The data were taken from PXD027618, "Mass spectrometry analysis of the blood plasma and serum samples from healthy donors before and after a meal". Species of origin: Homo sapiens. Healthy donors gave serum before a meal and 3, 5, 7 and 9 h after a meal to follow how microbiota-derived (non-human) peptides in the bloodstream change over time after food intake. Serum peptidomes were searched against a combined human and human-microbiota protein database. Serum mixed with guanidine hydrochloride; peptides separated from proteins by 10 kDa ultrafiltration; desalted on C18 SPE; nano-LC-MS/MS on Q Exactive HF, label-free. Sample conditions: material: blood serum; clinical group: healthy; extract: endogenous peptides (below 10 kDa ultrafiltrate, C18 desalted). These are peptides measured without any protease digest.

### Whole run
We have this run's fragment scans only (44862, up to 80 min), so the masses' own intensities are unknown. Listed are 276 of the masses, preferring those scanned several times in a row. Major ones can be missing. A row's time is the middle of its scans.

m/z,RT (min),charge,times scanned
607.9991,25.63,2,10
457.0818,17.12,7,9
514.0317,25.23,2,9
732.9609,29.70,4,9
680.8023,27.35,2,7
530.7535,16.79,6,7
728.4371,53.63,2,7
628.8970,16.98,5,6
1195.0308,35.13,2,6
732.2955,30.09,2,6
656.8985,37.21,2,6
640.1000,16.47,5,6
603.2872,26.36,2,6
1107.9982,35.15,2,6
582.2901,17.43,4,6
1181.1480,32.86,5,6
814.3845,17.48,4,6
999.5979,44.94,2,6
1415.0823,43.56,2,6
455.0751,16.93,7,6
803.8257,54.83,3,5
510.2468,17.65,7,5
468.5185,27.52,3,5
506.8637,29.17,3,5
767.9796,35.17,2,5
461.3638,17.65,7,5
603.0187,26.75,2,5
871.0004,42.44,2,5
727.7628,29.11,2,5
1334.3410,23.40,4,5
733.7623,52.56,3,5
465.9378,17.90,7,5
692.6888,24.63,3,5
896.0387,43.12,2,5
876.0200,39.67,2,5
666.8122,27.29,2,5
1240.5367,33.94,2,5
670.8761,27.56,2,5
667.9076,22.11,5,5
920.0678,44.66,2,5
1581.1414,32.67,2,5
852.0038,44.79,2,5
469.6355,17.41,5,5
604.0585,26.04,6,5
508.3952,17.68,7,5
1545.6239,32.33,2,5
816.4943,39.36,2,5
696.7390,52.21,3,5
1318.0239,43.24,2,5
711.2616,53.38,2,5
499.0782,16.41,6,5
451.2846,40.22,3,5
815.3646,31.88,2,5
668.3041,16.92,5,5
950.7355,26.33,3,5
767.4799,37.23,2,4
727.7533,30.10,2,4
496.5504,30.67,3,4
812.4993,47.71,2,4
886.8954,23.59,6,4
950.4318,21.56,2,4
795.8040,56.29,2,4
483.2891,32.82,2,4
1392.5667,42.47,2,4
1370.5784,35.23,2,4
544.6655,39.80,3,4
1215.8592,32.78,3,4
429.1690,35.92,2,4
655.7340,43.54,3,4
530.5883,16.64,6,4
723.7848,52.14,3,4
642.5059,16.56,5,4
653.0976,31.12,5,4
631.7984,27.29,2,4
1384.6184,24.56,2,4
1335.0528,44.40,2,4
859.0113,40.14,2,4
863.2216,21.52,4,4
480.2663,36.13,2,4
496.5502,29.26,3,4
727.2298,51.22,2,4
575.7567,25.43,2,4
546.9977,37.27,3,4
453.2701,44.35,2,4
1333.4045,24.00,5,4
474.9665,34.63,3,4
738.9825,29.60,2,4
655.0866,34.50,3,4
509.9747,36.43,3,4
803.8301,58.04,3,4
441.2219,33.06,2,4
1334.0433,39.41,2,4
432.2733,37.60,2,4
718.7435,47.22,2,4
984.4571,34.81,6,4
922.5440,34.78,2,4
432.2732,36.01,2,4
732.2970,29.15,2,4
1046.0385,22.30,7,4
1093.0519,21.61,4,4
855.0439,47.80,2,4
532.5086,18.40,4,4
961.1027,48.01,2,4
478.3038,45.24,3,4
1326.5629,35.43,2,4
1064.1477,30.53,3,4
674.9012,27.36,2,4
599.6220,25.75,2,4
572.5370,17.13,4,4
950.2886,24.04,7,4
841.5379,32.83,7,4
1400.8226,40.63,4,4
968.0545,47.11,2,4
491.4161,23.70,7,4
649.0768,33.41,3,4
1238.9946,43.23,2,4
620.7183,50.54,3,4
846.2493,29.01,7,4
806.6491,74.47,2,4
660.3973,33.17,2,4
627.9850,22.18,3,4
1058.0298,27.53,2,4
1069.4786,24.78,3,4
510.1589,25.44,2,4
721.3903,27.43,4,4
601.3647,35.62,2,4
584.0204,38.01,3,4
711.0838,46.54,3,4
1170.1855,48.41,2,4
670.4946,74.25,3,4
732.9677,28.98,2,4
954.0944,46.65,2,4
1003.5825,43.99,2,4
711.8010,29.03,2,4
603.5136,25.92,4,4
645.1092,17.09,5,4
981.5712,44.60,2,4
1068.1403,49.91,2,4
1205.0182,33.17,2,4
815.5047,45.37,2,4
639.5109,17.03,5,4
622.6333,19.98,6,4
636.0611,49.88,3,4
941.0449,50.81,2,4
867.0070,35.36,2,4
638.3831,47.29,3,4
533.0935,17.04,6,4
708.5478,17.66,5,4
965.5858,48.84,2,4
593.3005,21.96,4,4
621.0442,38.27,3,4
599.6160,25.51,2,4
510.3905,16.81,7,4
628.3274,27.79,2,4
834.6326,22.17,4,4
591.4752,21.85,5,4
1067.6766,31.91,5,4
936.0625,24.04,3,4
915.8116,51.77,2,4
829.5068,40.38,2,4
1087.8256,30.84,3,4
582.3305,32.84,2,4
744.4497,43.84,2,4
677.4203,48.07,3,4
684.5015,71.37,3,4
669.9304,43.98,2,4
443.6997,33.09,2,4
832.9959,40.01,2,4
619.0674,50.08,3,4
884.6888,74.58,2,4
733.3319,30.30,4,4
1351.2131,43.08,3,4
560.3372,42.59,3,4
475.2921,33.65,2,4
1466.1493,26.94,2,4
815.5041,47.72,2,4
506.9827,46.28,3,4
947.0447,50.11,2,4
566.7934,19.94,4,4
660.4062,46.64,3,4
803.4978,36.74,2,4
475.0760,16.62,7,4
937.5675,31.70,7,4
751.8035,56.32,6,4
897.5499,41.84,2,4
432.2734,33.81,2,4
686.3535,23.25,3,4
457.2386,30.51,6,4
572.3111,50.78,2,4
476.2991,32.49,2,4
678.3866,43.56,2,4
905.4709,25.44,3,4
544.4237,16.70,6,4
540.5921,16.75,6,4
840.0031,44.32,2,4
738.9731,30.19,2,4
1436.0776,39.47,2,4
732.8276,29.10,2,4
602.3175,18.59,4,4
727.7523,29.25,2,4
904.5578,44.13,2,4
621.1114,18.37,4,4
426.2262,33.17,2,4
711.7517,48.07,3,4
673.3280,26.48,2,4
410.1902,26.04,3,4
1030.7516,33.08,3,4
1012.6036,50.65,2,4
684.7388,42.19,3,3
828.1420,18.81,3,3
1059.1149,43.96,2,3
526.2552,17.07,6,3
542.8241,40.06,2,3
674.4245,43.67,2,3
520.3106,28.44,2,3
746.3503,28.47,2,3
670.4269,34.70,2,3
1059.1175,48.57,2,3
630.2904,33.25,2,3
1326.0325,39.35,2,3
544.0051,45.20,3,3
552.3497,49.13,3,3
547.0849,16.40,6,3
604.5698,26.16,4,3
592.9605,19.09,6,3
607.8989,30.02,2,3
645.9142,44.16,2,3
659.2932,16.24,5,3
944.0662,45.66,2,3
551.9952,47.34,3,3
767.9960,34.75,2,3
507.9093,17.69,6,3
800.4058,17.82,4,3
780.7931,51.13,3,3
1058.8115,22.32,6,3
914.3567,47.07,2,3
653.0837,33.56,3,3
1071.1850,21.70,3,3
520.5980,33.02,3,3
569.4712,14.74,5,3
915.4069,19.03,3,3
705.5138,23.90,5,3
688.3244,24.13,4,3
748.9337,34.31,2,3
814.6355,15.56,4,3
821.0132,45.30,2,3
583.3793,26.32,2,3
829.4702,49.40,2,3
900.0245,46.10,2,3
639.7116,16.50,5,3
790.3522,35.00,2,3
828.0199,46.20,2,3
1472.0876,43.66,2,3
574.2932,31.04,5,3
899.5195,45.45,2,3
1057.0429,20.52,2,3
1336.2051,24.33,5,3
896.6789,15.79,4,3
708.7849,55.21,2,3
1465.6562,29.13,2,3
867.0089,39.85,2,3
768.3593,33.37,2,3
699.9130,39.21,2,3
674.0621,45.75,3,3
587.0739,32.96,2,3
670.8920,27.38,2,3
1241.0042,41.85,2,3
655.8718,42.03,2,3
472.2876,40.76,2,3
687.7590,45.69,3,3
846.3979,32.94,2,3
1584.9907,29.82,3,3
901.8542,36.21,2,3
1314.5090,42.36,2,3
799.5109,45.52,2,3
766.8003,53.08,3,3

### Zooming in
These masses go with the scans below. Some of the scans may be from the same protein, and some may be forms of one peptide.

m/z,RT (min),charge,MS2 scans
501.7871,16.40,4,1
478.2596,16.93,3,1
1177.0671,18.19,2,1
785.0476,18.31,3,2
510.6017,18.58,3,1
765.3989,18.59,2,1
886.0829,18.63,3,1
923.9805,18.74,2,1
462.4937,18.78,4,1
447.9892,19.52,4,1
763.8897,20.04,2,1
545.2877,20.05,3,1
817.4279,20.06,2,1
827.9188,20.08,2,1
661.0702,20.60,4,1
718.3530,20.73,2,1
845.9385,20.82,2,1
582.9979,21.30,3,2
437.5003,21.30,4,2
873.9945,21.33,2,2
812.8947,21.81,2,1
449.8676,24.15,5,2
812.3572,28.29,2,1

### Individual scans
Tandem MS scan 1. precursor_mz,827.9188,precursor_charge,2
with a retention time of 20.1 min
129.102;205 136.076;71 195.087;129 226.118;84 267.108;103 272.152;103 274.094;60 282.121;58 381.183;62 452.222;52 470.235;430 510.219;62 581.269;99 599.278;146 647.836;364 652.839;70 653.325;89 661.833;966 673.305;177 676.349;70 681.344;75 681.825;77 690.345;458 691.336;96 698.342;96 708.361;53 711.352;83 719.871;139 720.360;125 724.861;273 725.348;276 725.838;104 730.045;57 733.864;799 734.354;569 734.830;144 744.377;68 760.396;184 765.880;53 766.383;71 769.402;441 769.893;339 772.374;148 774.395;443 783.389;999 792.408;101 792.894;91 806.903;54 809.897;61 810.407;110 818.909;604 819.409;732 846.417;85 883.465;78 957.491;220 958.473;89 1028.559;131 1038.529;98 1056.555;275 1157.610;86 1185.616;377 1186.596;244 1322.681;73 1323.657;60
Leading candidate: [-17.0265]-QQYNRVGKVEHGSVA
Assignment confidence: 99%
Fragment assignments: 470.24 is y(5) | 599.28 is y(6) | 698.34 is y(7) | 883.47 is y(9) | 673.31 is b(5) | 772.37 is b(6) | 957.49 is b(8) | 1056.56 is b(9) | 1185.62 is b(10) | 661.83 is b(11)^2 | 690.35 is b(12)^2 | 733.86 is b(13)^2 | 783.39 is b(14)^2 | 452.22 is y(5)-H2O | 581.27 is y(6)-H2O | 653.33 is b(11)-NH3^2 | 681.34 is b(12)-H2O^2 | 681.83 is b(12)-NH3^2 | 724.86 is b(13)-H2O^2 | 725.35 is b(13)-NH3^2 | 774.40 is b(14)-H2O^2 | 744.38 is a(6) | 1028.56 is a(9) | 1157.61 is a(10) | 818.91 is precursor-H2O^2 | 819.41 is precursor-NH3^2 | 195.09 is int HG | 267.11 is int EH | 282.12 is int HGS | 136.08 is imm Y

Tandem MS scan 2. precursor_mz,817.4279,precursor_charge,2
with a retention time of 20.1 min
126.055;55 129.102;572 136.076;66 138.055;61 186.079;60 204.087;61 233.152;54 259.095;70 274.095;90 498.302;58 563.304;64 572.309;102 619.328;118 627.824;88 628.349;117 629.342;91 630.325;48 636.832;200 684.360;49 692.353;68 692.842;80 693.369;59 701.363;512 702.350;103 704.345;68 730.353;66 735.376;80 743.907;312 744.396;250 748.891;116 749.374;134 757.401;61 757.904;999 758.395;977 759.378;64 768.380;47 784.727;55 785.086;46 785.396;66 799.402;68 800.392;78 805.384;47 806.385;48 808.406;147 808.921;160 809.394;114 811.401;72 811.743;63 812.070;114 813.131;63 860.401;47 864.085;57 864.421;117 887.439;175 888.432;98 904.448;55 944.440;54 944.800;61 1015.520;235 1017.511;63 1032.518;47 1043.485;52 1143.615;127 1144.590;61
Leading candidate: VRELMEEKKEEIT
Assignment confidence: 99%
Fragment assignments: 233.15 is y(2) | 619.33 is y(5) | 498.30 is b(4) | 629.34 is b(5) | 758.40 is b(6) | 887.44 is b(7) | 1015.52 is b(8) | 1143.62 is b(9) | 572.31 is b(9)^2 | 636.83 is b(10)^2 | 701.36 is b(11)^2 | 757.90 is b(12)^2 | 759.38 is y(12)-NH3^2 | 563.30 is b(9)-H2O^2 | 627.82 is b(10)-H2O^2 | 692.35 is b(11)-H2O^2 | 692.84 is b(11)-NH3^2 | 748.89 is b(12)-H2O^2 | 749.37 is b(12)-NH3^2 | 808.41 is precursor-H2O^2 | 808.92 is precursor-NH3^2

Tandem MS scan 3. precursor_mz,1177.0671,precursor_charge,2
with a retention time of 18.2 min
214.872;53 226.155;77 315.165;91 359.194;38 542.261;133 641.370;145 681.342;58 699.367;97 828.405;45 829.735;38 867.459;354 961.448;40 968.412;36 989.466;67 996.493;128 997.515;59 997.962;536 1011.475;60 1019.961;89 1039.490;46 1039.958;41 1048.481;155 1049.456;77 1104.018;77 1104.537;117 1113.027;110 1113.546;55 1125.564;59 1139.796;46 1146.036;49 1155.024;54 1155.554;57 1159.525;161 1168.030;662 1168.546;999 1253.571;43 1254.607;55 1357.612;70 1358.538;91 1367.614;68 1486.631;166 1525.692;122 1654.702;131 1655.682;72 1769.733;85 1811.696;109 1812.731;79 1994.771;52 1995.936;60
Leading candidate: EKTPKDESANQEEPEARVPAQ
Assignment confidence: 99%
Fragment assignments: 315.17 is y(3) | 641.37 is y(6) | 867.46 is y(8) | 996.49 is y(9) | 1125.56 is y(10) | 1525.69 is y(14) | 997.96 is y(18)^2 | 1048.48 is y(19)^2 | 359.19 is b(3) | 699.37 is b(6) | 828.41 is b(7) | 1357.61 is b(12) | 1486.63 is b(13) | 1019.96 is b(18)^2 | 1104.02 is b(20)^2 | 989.47 is y(18)-NH3^2 | 1039.49 is y(19)-H2O^2 | 1039.96 is y(19)-NH3^2 | 681.34 is b(6)-H2O | 542.26 is b(10)-NH3^2 | 961.45 is b(17)-H2O^2 | 1011.48 is b(18)-NH3^2 | 1168.55 is precursor-NH3^2 | 226.16 is int PK

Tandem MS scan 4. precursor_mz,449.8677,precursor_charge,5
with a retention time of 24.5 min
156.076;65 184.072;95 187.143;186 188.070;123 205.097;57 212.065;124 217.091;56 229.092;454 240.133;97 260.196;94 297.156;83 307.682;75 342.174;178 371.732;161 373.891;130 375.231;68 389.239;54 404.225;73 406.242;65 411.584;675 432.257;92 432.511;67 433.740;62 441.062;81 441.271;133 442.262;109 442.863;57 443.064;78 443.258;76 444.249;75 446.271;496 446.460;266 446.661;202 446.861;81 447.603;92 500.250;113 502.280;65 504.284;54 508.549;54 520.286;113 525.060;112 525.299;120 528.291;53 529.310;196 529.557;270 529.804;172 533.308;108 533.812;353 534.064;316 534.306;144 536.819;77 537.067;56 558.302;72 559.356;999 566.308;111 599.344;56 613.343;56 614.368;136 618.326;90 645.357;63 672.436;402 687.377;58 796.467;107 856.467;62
Leading candidate: TLRKDKTLLRDEKKMEKL
Assignment confidence: 90%
Fragment assignments: 260.20 is y(2) | 389.24 is y(3) | 520.29 is y(4) | 645.36 is y(10)^2 | 614.37 is b(5) | 307.68 is b(5)^2 | 371.73 is b(6)^2 | 447.60 is b(11)^3 | 533.31 is b(13)^3 | 444.25 is y(7)-H2O^2 | 187.14 is a(2) | 446.27 is precursor-H2O^5 | 446.46 is precursor-NH3^5 | 446.66 is precursor-NH3^5 13C | 446.86 is precursor-NH3^5 13C2

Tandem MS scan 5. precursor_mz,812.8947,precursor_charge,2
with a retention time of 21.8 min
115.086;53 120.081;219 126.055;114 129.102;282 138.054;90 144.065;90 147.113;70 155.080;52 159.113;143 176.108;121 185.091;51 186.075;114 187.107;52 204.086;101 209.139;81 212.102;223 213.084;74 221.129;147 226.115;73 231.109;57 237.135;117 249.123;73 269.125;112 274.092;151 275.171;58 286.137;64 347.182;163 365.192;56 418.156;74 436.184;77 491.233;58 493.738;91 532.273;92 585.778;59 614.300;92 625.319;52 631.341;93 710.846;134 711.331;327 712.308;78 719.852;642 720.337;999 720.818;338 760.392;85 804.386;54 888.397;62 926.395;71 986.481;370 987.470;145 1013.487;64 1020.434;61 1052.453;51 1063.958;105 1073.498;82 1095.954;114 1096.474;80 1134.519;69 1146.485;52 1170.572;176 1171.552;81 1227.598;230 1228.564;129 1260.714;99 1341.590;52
Leading candidate: SVPNGPSPEEVEQQK
Assignment confidence: 99%
Fragment assignments: 147.11 is y(1) | 275.17 is y(2) | 532.27 is y(4) | 631.34 is y(5) | 760.39 is y(6) | 986.48 is y(8) | 493.74 is y(8)^2 | 1073.50 is y(9) | 1170.57 is y(10) | 585.78 is y(10)^2 | 1227.60 is y(11) | 614.30 is y(11)^2 | 719.85 is y(13)^2 | 187.11 is b(2) | 129.10 is y(1)-H2O | 710.85 is y(13)-H2O^2 | 711.33 is y(13)-NH3^2 | 159.11 is a(2) | 804.39 is precursor-NH3^2 | 269.13 is int PNG

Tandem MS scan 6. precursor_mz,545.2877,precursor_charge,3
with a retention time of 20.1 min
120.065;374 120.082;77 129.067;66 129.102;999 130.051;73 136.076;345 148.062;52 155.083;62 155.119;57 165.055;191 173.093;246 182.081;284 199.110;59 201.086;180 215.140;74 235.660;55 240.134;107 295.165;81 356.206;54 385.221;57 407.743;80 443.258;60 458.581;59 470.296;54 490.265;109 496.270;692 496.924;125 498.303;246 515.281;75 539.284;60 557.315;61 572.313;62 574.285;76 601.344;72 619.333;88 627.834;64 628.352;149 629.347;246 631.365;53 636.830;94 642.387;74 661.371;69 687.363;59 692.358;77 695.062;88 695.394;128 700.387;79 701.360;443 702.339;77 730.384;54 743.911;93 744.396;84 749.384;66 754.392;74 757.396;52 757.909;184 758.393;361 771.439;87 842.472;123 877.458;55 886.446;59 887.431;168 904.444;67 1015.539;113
The same neutral mass as scan 2, at another charge and at about the same time. The peaks in common include scan 2's b(6), b(7), b(8), b(9)^2, b(10)^2, b(11)^2, b(12)^2 and y(5).
Leading candidate: VRELMEEKKEEIT
Assignment confidence: 99%
Fragment assignments: 120.07 is y(1) | 619.33 is y(5) | 385.22 is b(3) | 498.30 is b(4) | 629.35 is b(5) | 758.39 is b(6) | 887.43 is b(7) | 1015.54 is b(8) | 572.31 is b(9)^2 | 636.83 is b(10)^2 | 701.36 is b(11)^2 | 757.91 is b(12)^2 | 215.14 is y(2)-H2O | 730.38 is y(6)-NH3 | 627.83 is b(10)-H2O^2 | 692.36 is b(11)-H2O^2 | 749.38 is b(12)-NH3^2 | 539.28 is precursor-H2O^3

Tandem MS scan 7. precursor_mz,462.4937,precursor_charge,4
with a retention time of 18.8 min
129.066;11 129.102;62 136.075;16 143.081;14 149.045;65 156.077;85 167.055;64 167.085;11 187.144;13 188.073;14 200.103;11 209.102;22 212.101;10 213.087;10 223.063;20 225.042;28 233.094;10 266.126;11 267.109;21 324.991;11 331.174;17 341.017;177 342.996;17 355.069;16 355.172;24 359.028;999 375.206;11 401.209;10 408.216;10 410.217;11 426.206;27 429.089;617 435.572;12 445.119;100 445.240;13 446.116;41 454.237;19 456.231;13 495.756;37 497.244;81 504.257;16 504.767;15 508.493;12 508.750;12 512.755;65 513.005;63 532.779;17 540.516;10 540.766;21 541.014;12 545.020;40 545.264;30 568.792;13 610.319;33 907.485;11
Leading candidate: HAAKQAAASATQTIAAAQH
Assignment confidence: 90%
Fragment assignments: 156.08 is y(1) | 355.17 is y(3) | 426.21 is y(4) | 497.24 is y(5) | 610.32 is y(6) | 209.10 is b(2) | 375.21 is b(8)^2 | 907.49 is b(10) | 454.24 is b(10)^2 | 504.77 is b(11)^2 | 568.79 is b(12)^2 | 267.11 is y(2)-NH3 | 540.77 is y(11)-H2O^2 | 331.17 is b(7)-NH3^2 | 410.22 is b(9)-NH3^2 | 445.24 is b(10)-H2O^2 | 495.76 is b(11)-H2O^2

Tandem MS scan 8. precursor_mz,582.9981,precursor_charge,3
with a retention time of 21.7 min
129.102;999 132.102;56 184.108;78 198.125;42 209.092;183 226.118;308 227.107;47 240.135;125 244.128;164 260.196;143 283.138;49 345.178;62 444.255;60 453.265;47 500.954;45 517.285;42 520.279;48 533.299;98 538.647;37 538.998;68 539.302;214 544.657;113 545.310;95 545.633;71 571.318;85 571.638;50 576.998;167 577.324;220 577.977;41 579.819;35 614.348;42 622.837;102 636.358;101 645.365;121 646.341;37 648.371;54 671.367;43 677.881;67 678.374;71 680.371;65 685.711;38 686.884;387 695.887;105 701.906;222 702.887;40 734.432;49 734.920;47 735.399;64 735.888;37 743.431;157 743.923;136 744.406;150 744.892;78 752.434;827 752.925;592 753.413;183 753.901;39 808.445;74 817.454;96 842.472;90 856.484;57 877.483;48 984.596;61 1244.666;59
Against scan 4, the neutral mass is about 498.33 Da lighter. Recurring here: that scan's y(2), y(4) and y(10)^2.
Leading candidate: DKTLLRDEKKMEKL
Assignment confidence: 99%
Fragment assignments: 132.10 is y(1) | 260.20 is y(2) | 520.28 is y(4) | 648.37 is y(5) | 453.27 is y(7)^2 | 645.37 is y(10)^2 | 701.91 is y(11)^2 | 752.43 is y(12)^2 | 544.66 is y(13)^3 | 244.13 is b(2) | 345.18 is b(3) | 842.47 is b(7) | 614.35 is b(10)^2 | 744.41 is b(12)^2 | 808.45 is b(13)^2 | 444.26 is y(7)-H2O^2 | 579.82 is y(9)-H2O^2 | 636.36 is y(10)-H2O^2 | 743.43 is y(12)-H2O^2 | 743.92 is y(12)-NH3^2 | 226.12 is b(2)-H2O | 671.37 is b(11)-NH3^2 | 735.40 is b(12)-H2O^2 | 735.89 is b(12)-NH3^2 | 577.00 is precursor-H2O^3 | 577.32 is precursor-NH3^3

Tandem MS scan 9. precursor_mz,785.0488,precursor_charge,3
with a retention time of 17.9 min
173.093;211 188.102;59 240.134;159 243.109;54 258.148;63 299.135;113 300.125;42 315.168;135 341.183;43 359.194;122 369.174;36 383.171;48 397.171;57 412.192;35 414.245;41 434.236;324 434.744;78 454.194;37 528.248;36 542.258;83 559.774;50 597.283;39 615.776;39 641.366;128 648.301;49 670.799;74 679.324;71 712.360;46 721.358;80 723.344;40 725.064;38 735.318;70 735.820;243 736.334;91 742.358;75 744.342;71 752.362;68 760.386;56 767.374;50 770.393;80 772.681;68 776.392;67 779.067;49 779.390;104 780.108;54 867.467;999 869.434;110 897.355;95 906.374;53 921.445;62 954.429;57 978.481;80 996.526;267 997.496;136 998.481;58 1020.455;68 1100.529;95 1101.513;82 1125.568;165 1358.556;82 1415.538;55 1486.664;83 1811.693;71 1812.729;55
Same neutral mass as scan 3, in a different charge state and at about the same time. Shared peaks include scan 3's b(3), y(3), y(6), y(8) and y(10).
Leading candidate: EKTPKDESANQEEPEARVPAQ
Assignment confidence: 90%
Fragment assignments: 315.17 is y(3) | 641.37 is y(6) | 867.47 is y(8) | 434.24 is y(8)^2 | 996.53 is y(9) | 1125.57 is y(10) | 258.15 is b(2) | 359.19 is b(3) | 1100.53 is b(10) | 679.32 is b(12)^2 | 1486.66 is b(13) | 978.48 is y(9)-H2O | 240.13 is b(2)-H2O | 341.18 is b(3)-H2O | 542.26 is b(10)-NH3^2 | 670.80 is b(12)-NH3^2 | 735.32 is b(13)-NH3^2 | 243.11 is int NQ

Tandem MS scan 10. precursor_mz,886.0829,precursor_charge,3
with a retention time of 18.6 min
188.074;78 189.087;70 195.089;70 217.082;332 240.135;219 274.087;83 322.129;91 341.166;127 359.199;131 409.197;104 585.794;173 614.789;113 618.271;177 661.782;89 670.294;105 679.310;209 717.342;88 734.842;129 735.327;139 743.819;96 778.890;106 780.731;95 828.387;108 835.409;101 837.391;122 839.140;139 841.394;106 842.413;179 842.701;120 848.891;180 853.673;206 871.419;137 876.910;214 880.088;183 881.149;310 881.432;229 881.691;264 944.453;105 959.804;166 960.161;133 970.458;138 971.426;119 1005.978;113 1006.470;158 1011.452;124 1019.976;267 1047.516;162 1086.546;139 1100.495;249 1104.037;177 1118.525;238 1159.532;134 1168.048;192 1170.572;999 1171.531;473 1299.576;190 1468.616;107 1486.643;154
Compared with scan 9, this peptide measures about 303.10 Da heavier. Shared peaks include scan 9's b(3), b(12)^2 and b(13). Shifted by that mass, divided by the ion's charge: that scan's y(3) to 618.27 (y(6) here), y(8) to 1170.57 (y(11) here), y(8)^2 to 585.79 (y(11)^2 here).
Leading candidate: EKTPKDESANQEEPEARVPAQSES
Assignment confidence: 90%
Fragment assignments: 322.13 is y(3) | 618.27 is y(6) | 717.34 is y(7) | 1170.57 is y(11) | 585.79 is y(11)^2 | 871.42 is y(16)^2 | 359.20 is b(3) | 614.79 is b(11)^2 | 679.31 is b(12)^2 | 1486.64 is b(13) | 970.46 is b(17)^2 | 1019.98 is b(18)^2 | 1104.04 is b(20)^2 | 1168.05 is b(21)^2 | 217.08 is y(2)-H2O | 240.14 is b(2)-H2O | 734.84 is b(13)-H2O^2 | 735.33 is b(13)-NH3^2 | 1159.53 is b(21)-NH3^2 | 880.09 is precursor-H2O^3

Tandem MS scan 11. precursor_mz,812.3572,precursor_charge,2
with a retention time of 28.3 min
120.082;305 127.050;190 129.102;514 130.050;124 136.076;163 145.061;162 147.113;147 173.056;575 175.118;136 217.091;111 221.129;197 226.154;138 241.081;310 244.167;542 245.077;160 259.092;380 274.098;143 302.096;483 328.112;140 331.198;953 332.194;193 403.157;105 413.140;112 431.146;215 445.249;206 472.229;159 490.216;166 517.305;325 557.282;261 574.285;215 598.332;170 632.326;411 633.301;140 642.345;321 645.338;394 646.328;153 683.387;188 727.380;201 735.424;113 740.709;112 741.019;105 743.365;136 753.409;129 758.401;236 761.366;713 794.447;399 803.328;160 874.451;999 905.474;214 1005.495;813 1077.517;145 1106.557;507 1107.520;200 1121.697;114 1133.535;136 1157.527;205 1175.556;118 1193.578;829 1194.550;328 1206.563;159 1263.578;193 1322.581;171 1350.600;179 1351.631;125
Leading candidate: GDEESTMLEDSVSPK
Assignment confidence: 99%
Fragment assignments: 147.11 is y(1) | 244.17 is y(2) | 331.20 is y(3) | 517.31 is y(5) | 632.33 is y(6) | 761.37 is y(7) | 874.45 is y(8) | 1005.50 is y(9) | 1106.56 is y(10) | 1193.58 is y(11) | 173.06 is b(2) | 302.10 is b(3) | 431.15 is b(4) | 129.10 is y(1)-H2O | 226.15 is y(2)-H2O | 743.37 is y(7)-H2O | 1175.56 is y(11)-H2O | 145.06 is a(2) | 241.08 is int EE-H2O | 245.08 is int DE | 259.09 is int EE

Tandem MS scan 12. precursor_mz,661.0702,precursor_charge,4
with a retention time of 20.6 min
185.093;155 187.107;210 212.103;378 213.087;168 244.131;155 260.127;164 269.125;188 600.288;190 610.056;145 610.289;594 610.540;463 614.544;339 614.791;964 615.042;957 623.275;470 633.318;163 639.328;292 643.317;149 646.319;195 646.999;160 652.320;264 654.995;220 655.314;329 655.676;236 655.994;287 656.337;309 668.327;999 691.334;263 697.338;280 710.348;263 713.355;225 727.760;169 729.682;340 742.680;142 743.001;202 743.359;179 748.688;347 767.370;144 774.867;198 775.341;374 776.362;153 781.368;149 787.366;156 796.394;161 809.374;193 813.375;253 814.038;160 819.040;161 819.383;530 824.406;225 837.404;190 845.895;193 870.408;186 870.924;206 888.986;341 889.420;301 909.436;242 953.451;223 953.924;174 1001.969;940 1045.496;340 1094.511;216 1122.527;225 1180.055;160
Against scan 5, the neutral mass is about 1016.48 Da heavier. Recurring here: scan 5's b(2). Moved by the same mass, divided by the ion's charge: scan 5's y(8)^2 to 1001.97 (y(17)^2 here), y(11)^2 to 1122.53 (y(20)^2 here).
Leading candidate: SVPNGPSPEEVEQQKRQQPGPSEH
Assignment confidence: 90%
Fragment assignments: 623.28 is y(6) | 646.32 is y(11)^2 | 710.35 is y(12)^2 | 774.87 is y(13)^2 | 824.41 is y(14)^2 | 953.45 is y(16)^2 | 1001.97 is y(17)^2 | 668.33 is y(17)^3 | 1045.50 is y(18)^2 | 697.34 is y(18)^3 | 729.68 is y(19)^3 | 1122.53 is y(20)^2 | 748.69 is y(20)^3 | 819.04 is y(22)^3 | 614.54 is y(22)^4 | 187.11 is b(2) | 269.13 is int PNG | 614.79 is y(22)^4 13C | 615.04 is y(22)^4 13C2

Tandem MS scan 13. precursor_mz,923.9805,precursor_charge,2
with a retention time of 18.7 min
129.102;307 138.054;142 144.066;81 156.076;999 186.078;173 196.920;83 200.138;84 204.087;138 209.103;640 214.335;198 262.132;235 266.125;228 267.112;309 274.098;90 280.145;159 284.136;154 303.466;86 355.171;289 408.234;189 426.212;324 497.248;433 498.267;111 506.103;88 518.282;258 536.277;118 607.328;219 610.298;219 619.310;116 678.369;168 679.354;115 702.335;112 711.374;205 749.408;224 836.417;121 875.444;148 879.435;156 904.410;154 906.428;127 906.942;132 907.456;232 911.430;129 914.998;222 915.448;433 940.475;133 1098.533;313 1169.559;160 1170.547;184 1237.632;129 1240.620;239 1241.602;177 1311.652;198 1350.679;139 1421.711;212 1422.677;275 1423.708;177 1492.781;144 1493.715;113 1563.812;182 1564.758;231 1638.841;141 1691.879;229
The same neutral mass as scan 7, in a different charge state and at about the same time. Shared peaks include that scan's b(2), y(1), y(3), y(4) and y(5).
Leading candidate: HAAKQAAASATQTIAAAQH
Assignment confidence: 99%
Fragment assignments: 156.08 is y(1) | 284.14 is y(2) | 355.17 is y(3) | 426.21 is y(4) | 497.25 is y(5) | 711.37 is y(7) | 940.48 is y(9) | 1098.53 is y(11) | 1240.62 is y(13) | 1311.65 is y(14) | 1638.84 is y(17) | 209.10 is b(2) | 280.15 is b(3) | 408.23 is b(4) | 607.33 is b(6) | 678.37 is b(7) | 749.41 is b(8) | 1237.63 is b(13) | 619.31 is b(13)^2 | 1492.78 is b(16) | 1563.81 is b(17) | 1691.88 is b(18) | 266.13 is y(2)-H2O | 267.11 is y(2)-NH3 | 1421.71 is y(15)-H2O | 1422.68 is y(15)-NH3 | 262.13 is b(3)-H2O | 518.28 is b(5)-H2O | 200.14 is int AK

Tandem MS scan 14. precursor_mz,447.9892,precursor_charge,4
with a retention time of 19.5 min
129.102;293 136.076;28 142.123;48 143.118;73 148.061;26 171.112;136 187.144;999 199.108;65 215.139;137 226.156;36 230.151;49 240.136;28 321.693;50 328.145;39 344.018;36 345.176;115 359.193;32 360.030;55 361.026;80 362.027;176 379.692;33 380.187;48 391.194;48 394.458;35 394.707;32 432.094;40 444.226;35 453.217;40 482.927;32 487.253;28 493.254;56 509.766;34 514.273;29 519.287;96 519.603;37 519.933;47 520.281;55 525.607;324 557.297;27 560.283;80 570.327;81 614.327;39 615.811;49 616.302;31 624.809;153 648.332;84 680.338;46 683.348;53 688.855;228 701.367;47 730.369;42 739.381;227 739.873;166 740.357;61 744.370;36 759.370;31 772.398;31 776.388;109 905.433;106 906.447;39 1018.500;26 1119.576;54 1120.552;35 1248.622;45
Leading candidate: TLPTKETIEQEKRSE
Assignment confidence: 99%
Fragment assignments: 148.06 is y(1) | 391.19 is y(3) | 519.29 is y(4) | 648.33 is y(5) | 776.39 is y(6) | 905.43 is y(7) | 453.22 is y(7)^2 | 1018.50 is y(8) | 509.77 is y(8)^2 | 1119.58 is y(9) | 560.28 is y(9)^2 | 1248.62 is y(10) | 624.81 is y(10)^2 | 688.86 is y(11)^2 | 739.38 is y(12)^2 | 493.25 is y(12)^3 | 525.61 is y(13)^3 | 394.46 is y(13)^4 | 215.14 is b(2) | 759.37 is y(6)-NH3 | 379.69 is y(6)-H2O^2 | 380.19 is y(6)-NH3^2 | 615.81 is y(10)-H2O^2 | 616.30 is y(10)-NH3^2 | 680.34 is y(11)-NH3^2 | 730.37 is y(12)-H2O^2 | 187.14 is a(2) | 171.11 is int PT-CO | 199.11 is int PT | 230.15 is int TK | 359.19 is int TKE | 557.30 is int PTKET | 394.71 is y(13)^4 13C

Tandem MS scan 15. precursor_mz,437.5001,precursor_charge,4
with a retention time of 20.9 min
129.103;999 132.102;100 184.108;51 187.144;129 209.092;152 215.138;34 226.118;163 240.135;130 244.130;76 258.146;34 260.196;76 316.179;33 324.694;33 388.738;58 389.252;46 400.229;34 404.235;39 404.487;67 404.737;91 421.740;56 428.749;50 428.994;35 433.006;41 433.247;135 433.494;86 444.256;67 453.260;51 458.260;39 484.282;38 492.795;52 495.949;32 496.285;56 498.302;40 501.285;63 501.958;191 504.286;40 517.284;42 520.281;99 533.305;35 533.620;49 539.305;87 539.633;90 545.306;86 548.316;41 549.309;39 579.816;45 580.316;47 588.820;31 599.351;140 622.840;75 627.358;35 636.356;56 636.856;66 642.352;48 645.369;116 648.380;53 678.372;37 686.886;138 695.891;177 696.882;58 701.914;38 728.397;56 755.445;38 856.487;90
Same neutral mass as scan 8, in a different charge state. Shared peaks include that scan's b(2), y(1), y(2), y(4), y(5), y(7)^2, y(10)^2 and y(11)^2.
Leading candidate: DKTLLRDEKKMEKL
Assignment confidence: 99%
Fragment assignments: 132.10 is y(1) | 260.20 is y(2) | 520.28 is y(4) | 648.38 is y(5) | 324.69 is y(5)^2 | 388.74 is y(6)^2 | 453.26 is y(7)^2 | 588.82 is y(9)^2 | 645.37 is y(10)^2 | 701.91 is y(11)^2 | 501.96 is y(12)^3 | 244.13 is b(2) | 458.26 is b(4) | 421.74 is b(7)^2 | 539.31 is b(13)^3 | 316.18 is y(5)-NH3^2 | 444.26 is y(7)-H2O^2 | 579.82 is y(9)-H2O^2 | 580.32 is y(9)-NH3^2 | 636.36 is y(10)-H2O^2 | 636.86 is y(10)-NH3^2 | 226.12 is b(2)-H2O | 433.25 is precursor-NH3^4 | 498.30 is int LLRD | 517.28 is int EKKM | 433.49 is precursor-NH3^4 13C

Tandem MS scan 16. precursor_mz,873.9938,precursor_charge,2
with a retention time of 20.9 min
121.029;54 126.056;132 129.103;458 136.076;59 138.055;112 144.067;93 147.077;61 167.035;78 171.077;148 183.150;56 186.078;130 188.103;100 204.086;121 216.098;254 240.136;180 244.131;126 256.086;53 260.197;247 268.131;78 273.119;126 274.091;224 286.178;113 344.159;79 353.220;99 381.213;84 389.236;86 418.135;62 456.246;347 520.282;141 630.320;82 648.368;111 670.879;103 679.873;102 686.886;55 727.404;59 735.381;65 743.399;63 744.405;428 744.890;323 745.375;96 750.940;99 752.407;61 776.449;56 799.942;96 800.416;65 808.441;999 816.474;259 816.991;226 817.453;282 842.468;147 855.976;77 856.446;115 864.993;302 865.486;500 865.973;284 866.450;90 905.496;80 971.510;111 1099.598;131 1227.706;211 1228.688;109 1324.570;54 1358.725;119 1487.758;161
Same neutral mass as scan 8, at another charge. The peaks in common include that scan's b(2), b(7), b(12)^2, b(13)^2, y(2), y(4) and y(5).
Leading candidate: DKTLLRDEKKMEKL
Assignment confidence: 98%
Fragment assignments: 260.20 is y(2) | 389.24 is y(3) | 520.28 is y(4) | 648.37 is y(5) | 905.50 is y(7) | 816.47 is y(13)^2 | 244.13 is b(2) | 842.47 is b(7) | 971.51 is b(8) | 1099.60 is b(9) | 1227.71 is b(10) | 1358.73 is b(11) | 679.87 is b(11)^2 | 1487.76 is b(12) | 744.41 is b(12)^2 | 808.44 is b(13)^2 | 670.88 is b(11)-H2O^2 | 735.38 is b(12)-H2O^2 | 799.94 is b(13)-NH3^2 | 864.99 is precursor-H2O^2 | 865.49 is precursor-NH3^2

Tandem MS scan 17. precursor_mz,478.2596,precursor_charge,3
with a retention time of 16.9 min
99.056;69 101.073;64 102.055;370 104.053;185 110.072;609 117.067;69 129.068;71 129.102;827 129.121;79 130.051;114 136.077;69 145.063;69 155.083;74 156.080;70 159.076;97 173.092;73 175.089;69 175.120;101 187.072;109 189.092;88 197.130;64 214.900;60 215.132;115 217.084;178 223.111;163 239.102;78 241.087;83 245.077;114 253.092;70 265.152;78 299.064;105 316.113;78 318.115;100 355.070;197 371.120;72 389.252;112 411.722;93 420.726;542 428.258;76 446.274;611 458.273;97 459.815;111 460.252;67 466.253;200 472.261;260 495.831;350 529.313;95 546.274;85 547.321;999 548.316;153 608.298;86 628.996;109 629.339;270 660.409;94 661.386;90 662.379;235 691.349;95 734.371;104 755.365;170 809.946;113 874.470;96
Leading candidate: EEKKEEITGTLR
Assignment confidence: 90%
Fragment assignments: 175.12 is y(1) | 389.25 is y(3) | 446.27 is y(4) | 547.32 is y(5) | 660.41 is y(6) | 428.26 is y(4)-H2O | 529.31 is y(5)-H2O | 755.37 is b(6)-H2O | 102.06 is a(1) | 472.26 is precursor-H2O^3

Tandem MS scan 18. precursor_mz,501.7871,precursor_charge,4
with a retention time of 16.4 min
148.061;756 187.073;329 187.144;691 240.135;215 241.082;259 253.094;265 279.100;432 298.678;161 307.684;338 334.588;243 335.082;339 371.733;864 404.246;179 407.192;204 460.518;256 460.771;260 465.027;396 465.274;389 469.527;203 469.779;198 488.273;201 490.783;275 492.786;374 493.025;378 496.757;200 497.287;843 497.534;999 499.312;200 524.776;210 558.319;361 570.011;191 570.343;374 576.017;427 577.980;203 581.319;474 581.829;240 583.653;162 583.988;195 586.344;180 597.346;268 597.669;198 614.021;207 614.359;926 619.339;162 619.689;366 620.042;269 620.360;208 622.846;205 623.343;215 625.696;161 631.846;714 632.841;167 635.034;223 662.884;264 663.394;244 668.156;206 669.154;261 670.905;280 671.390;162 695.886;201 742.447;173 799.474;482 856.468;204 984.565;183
Relative to scan 4, this peptide measures about 241.18 Da lighter. The peaks in common include that scan's b(5), b(5)^2 and b(6)^2. Shifted by that mass, divided by the ion's charge: that scan's y(3) to 148.06 (y(1) here), y(4) to 279.10 (y(2) here), y(10)^2 to 524.78 (y(8)^2 here).
Leading candidate: TLRKDKTLLRDEKKME
Assignment confidence: 99%
Fragment assignments: 148.06 is y(1) | 279.10 is y(2) | 407.19 is y(3) | 524.78 is y(8)^2 | 581.32 is y(9)^2 | 631.85 is y(10)^2 | 695.89 is y(11)^2 | 597.35 is y(14)^3 | 635.03 is y(15)^3 | 614.36 is b(5) | 307.68 is b(5)^2 | 742.45 is b(6) | 371.73 is b(6)^2 | 670.91 is b(11)^2 | 799.47 is b(13)^2 | 576.02 is b(14)^3 | 619.69 is b(15)^3 | 622.85 is y(10)-H2O^2 | 298.68 is b(5)-H2O^2 | 187.14 is a(2) | 497.29 is precursor-H2O^4 | 497.53 is precursor-NH3^4 | 623.34 is y(10)-H2O^2 13C

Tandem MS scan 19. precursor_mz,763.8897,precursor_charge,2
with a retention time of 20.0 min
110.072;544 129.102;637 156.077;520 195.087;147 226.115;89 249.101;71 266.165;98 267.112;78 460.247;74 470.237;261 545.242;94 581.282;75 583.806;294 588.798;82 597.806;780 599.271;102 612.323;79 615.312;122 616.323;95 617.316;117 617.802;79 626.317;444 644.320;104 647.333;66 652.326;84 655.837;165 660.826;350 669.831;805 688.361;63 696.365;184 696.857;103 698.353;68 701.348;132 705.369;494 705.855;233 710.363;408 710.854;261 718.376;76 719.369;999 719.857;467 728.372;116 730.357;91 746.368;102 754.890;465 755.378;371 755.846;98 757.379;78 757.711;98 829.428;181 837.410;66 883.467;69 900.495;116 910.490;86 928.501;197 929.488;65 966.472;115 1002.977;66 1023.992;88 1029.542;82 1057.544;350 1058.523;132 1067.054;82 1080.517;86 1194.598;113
Relative to scan 1, the neutral mass is about 128.06 Da lighter. Recurring here: scan 1's y(5), y(6), y(7) and y(9). Shifted by that mass: scan 1's b(5) to 545.24 (b(4) here), b(6) to 644.32 (b(5) here), b(8) to 829.43 (b(7) here), b(9) to 928.50 (b(8) here), b(10) to 1057.54 (b(9) here).
Leading candidate: [-17.0265]-QYNRVGKVEHGSVA
Assignment confidence: 99%
Fragment assignments: 470.24 is y(5) | 599.27 is y(6) | 698.35 is y(7) | 883.47 is y(9) | 545.24 is b(4) | 644.32 is b(5) | 701.35 is b(6) | 829.43 is b(7) | 928.50 is b(8) | 1057.54 is b(9) | 1194.60 is b(10) | 597.81 is b(10)^2 | 626.32 is b(11)^2 | 669.83 is b(12)^2 | 719.37 is b(13)^2 | 910.49 is b(8)-H2O | 588.80 is b(10)-H2O^2 | 617.32 is b(11)-H2O^2 | 617.80 is b(11)-NH3^2 | 660.83 is b(12)-H2O^2 | 710.36 is b(13)-H2O^2 | 710.85 is b(13)-NH3^2 | 616.32 is a(5) | 754.89 is precursor-H2O^2 | 755.38 is precursor-NH3^2 | 195.09 is int HG | 110.07 is imm H

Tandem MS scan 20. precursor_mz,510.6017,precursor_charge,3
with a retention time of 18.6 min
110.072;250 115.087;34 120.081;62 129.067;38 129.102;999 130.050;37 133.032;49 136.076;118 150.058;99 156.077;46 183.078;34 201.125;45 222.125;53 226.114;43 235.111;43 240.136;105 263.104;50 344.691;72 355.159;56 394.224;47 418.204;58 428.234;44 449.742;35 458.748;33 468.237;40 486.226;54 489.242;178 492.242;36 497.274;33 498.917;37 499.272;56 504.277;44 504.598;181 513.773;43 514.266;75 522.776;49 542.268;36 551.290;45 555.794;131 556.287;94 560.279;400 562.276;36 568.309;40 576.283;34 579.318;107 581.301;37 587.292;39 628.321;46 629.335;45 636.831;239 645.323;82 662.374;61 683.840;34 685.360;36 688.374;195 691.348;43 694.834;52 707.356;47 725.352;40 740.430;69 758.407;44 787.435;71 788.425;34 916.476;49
Leading candidate: EKDLQEVKAAARDG
Assignment confidence: 99%
Fragment assignments: 418.20 is y(4) | 489.24 is y(5) | 560.28 is y(6) | 688.37 is y(7) | 344.69 is y(7)^2 | 787.44 is y(8) | 394.22 is y(8)^2 | 458.75 is y(9)^2 | 522.78 is y(10)^2 | 579.32 is y(11)^2 | 636.83 is y(12)^2 | 542.27 is y(6)-H2O | 449.74 is y(9)-H2O^2 | 513.77 is y(10)-H2O^2 | 514.27 is y(10)-NH3^2 | 628.32 is y(12)-NH3^2 | 240.14 is b(2)-H2O | 355.16 is b(3)-H2O | 725.35 is b(6)-H2O | 504.60 is precursor-H2O^3

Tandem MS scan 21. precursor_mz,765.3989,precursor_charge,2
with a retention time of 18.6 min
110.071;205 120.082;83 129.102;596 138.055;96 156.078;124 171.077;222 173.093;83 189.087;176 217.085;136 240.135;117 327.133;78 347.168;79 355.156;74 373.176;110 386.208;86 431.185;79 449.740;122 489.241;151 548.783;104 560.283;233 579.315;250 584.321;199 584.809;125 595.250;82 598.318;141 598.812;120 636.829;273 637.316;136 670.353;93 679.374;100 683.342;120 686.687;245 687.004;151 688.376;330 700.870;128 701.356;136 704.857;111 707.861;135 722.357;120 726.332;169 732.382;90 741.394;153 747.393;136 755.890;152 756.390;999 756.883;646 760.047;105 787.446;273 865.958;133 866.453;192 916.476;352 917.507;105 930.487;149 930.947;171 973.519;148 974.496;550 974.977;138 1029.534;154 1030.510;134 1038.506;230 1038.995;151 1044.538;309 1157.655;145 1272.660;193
The same neutral mass as scan 20, in a different charge state and at about the same time. The peaks in common include scan 20's y(5), y(6), y(7), y(8), y(11)^2 and y(12)^2.
Leading candidate: EKDLQEVKAAARDG
Assignment confidence: 99%
Fragment assignments: 347.17 is y(3) | 489.24 is y(5) | 560.28 is y(6) | 688.38 is y(7) | 787.45 is y(8) | 916.48 is y(9) | 1044.54 is y(10) | 579.32 is y(11)^2 | 1272.66 is y(12) | 636.83 is y(12)^2 | 700.87 is y(13)^2 | 373.18 is b(3) | 670.35 is y(7)-H2O | 449.74 is y(9)-H2O^2 | 240.14 is b(2)-H2O | 355.16 is b(3)-H2O | 726.33 is b(6)-NH3 | 756.39 is precursor-H2O^2 | 756.88 is precursor-NH3^2

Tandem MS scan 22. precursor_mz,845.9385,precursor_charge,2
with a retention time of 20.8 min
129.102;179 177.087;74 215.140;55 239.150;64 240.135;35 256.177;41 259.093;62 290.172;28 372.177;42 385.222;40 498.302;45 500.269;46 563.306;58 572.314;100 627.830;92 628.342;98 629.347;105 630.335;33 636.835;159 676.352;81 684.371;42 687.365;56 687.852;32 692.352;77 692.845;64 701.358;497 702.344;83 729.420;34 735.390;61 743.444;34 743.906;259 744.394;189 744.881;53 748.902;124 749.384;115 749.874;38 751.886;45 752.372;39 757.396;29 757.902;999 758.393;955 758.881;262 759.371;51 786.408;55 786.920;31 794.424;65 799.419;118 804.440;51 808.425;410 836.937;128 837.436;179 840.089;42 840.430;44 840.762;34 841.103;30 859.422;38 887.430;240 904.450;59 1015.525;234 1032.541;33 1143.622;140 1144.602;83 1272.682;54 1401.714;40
Relative to scan 6, this peptide measures about 57.02 Da heavier. Recurring here: that scan's b(5), b(6), b(7), b(8), b(9)^2, b(10)^2, b(11)^2 and b(12)^2. Shifted by that mass: scan 6's y(1) to 177.09 (y(2) here), y(5) to 676.35 (y(6) here).
Leading candidate: VRELMEEKKEEITG
Assignment confidence: 99%
Fragment assignments: 177.09 is y(2) | 290.17 is y(3) | 676.35 is y(6) | 804.44 is y(7) | 256.18 is b(2) | 385.22 is b(3) | 498.30 is b(4) | 629.35 is b(5) | 758.39 is b(6) | 887.43 is b(7) | 1015.53 is b(8) | 1143.62 is b(9) | 572.31 is b(9)^2 | 1272.68 is b(10) | 636.84 is b(10)^2 | 1401.71 is b(11) | 701.36 is b(11)^2 | 757.90 is b(12)^2 | 808.43 is b(13)^2 | 239.15 is b(2)-NH3 | 563.31 is b(9)-H2O^2 | 627.83 is b(10)-H2O^2 | 692.35 is b(11)-H2O^2 | 692.85 is b(11)-NH3^2 | 748.90 is b(12)-H2O^2 | 749.38 is b(12)-NH3^2 | 799.42 is b(13)-H2O^2 | 836.94 is precursor-H2O^2 | 837.44 is precursor-NH3^2 | 215.14 is int IT | 259.09 is int EE | 372.18 is int EEI | 500.27 is int KEEI

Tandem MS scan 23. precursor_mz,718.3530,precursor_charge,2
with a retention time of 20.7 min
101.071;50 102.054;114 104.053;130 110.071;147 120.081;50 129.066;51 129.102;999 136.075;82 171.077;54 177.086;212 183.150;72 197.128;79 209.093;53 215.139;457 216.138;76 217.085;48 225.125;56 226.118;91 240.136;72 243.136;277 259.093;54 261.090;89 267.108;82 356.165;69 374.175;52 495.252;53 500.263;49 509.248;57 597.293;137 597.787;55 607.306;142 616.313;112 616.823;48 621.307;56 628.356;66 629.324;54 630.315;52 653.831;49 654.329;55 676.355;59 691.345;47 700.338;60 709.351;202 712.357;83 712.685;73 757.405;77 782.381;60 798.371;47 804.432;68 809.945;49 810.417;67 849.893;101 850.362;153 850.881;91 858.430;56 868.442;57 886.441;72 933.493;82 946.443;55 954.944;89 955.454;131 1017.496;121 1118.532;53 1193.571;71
Compared with scan 22, this peptide measures about 255.17 Da lighter. Recurring here: scan 22's y(2), y(6) and y(7). Shifted by that mass, divided by the ion's charge: scan 22's b(4) to 243.14 (b(2) here), b(5) to 374.18 (b(3) here), b(10) to 1017.50 (b(8) here), b(10)^2 to 509.25 (b(8)^2 here), b(12)^2 to 630.32 (b(10)^2 here).
Leading candidate: ELMEEKKEEITG
Assignment confidence: 99%
Fragment assignments: 177.09 is y(2) | 676.36 is y(6) | 804.43 is y(7) | 933.49 is y(8) | 1193.57 is y(10) | 597.29 is y(10)^2 | 653.83 is y(11)^2 | 243.14 is b(2) | 374.18 is b(3) | 1017.50 is b(8) | 509.25 is b(8)^2 | 630.32 is b(10)^2 | 225.13 is b(2)-H2O | 356.17 is b(3)-H2O | 621.31 is b(10)-H2O^2 | 102.05 is a(1) | 215.14 is a(2) | 709.35 is precursor-H2O^2 | 104.05 is imm M | 654.33 is y(11)^2 13C

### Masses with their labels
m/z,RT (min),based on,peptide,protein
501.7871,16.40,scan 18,TLRKDKTLLRDEKKME,TLN1
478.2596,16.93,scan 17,EEKKEEITGTLR,TLN1
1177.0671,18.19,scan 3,EKTPKDESANQEEPEARVPAQ,VASP
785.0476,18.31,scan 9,EKTPKDESANQEEPEARVPAQ,VASP
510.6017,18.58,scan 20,EKDLQEVKAAARDG,TLN1
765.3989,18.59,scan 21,EKDLQEVKAAARDG,TLN1
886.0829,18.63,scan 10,EKTPKDESANQEEPEARVPAQSES,VASP
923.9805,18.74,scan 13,HAAKQAAASATQTIAAAQH,TLN1
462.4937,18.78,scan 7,HAAKQAAASATQTIAAAQH,TLN1
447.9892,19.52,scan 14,TLPTKETIEQEKRSE,TMSB10
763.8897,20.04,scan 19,[-17.0265]-QYNRVGKVEHGSVA,TLN1
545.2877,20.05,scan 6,VRELMEEKKEEIT,TLN1
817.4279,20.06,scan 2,VRELMEEKKEEIT,TLN1
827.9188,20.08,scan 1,[-17.0265]-QQYNRVGKVEHGSVA,TLN1
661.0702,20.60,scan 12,SVPNGPSPEEVEQQKRQQPGPSEH,VASP
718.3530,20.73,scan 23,ELMEEKKEEITG,TLN1
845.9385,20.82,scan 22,VRELMEEKKEEITG,TLN1
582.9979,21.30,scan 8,DKTLLRDEKKMEKL,TLN1
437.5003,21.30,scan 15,DKTLLRDEKKMEKL,TLN1
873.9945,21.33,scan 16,DKTLLRDEKKMEKL,TLN1
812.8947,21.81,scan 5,SVPNGPSPEEVEQQK,VASP
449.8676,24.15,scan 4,TLRKDKTLLRDEKKMEKL,TLN1
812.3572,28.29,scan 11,GDEESTMLEDSVSPK,TLN1

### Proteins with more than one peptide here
- Scans 1, 2, 4, 6, 7, 8, 11, 13, 15, 16, 17, 18, 19, 20, 21, 22 and 23: 12 peptides of Talin-1 (TLN1, Q9Y490). These scans cover residues 130-161, 413-427, 434-448, 919-937 and 1061-1074 of its 2541 residues.
- Scans 3, 5, 9, 10 and 12: 4 peptides of Vasodilator-stimulated phosphoprotein (VASP, P50552). These scans cover residues 128-151 and 282-305 of its 380 residues.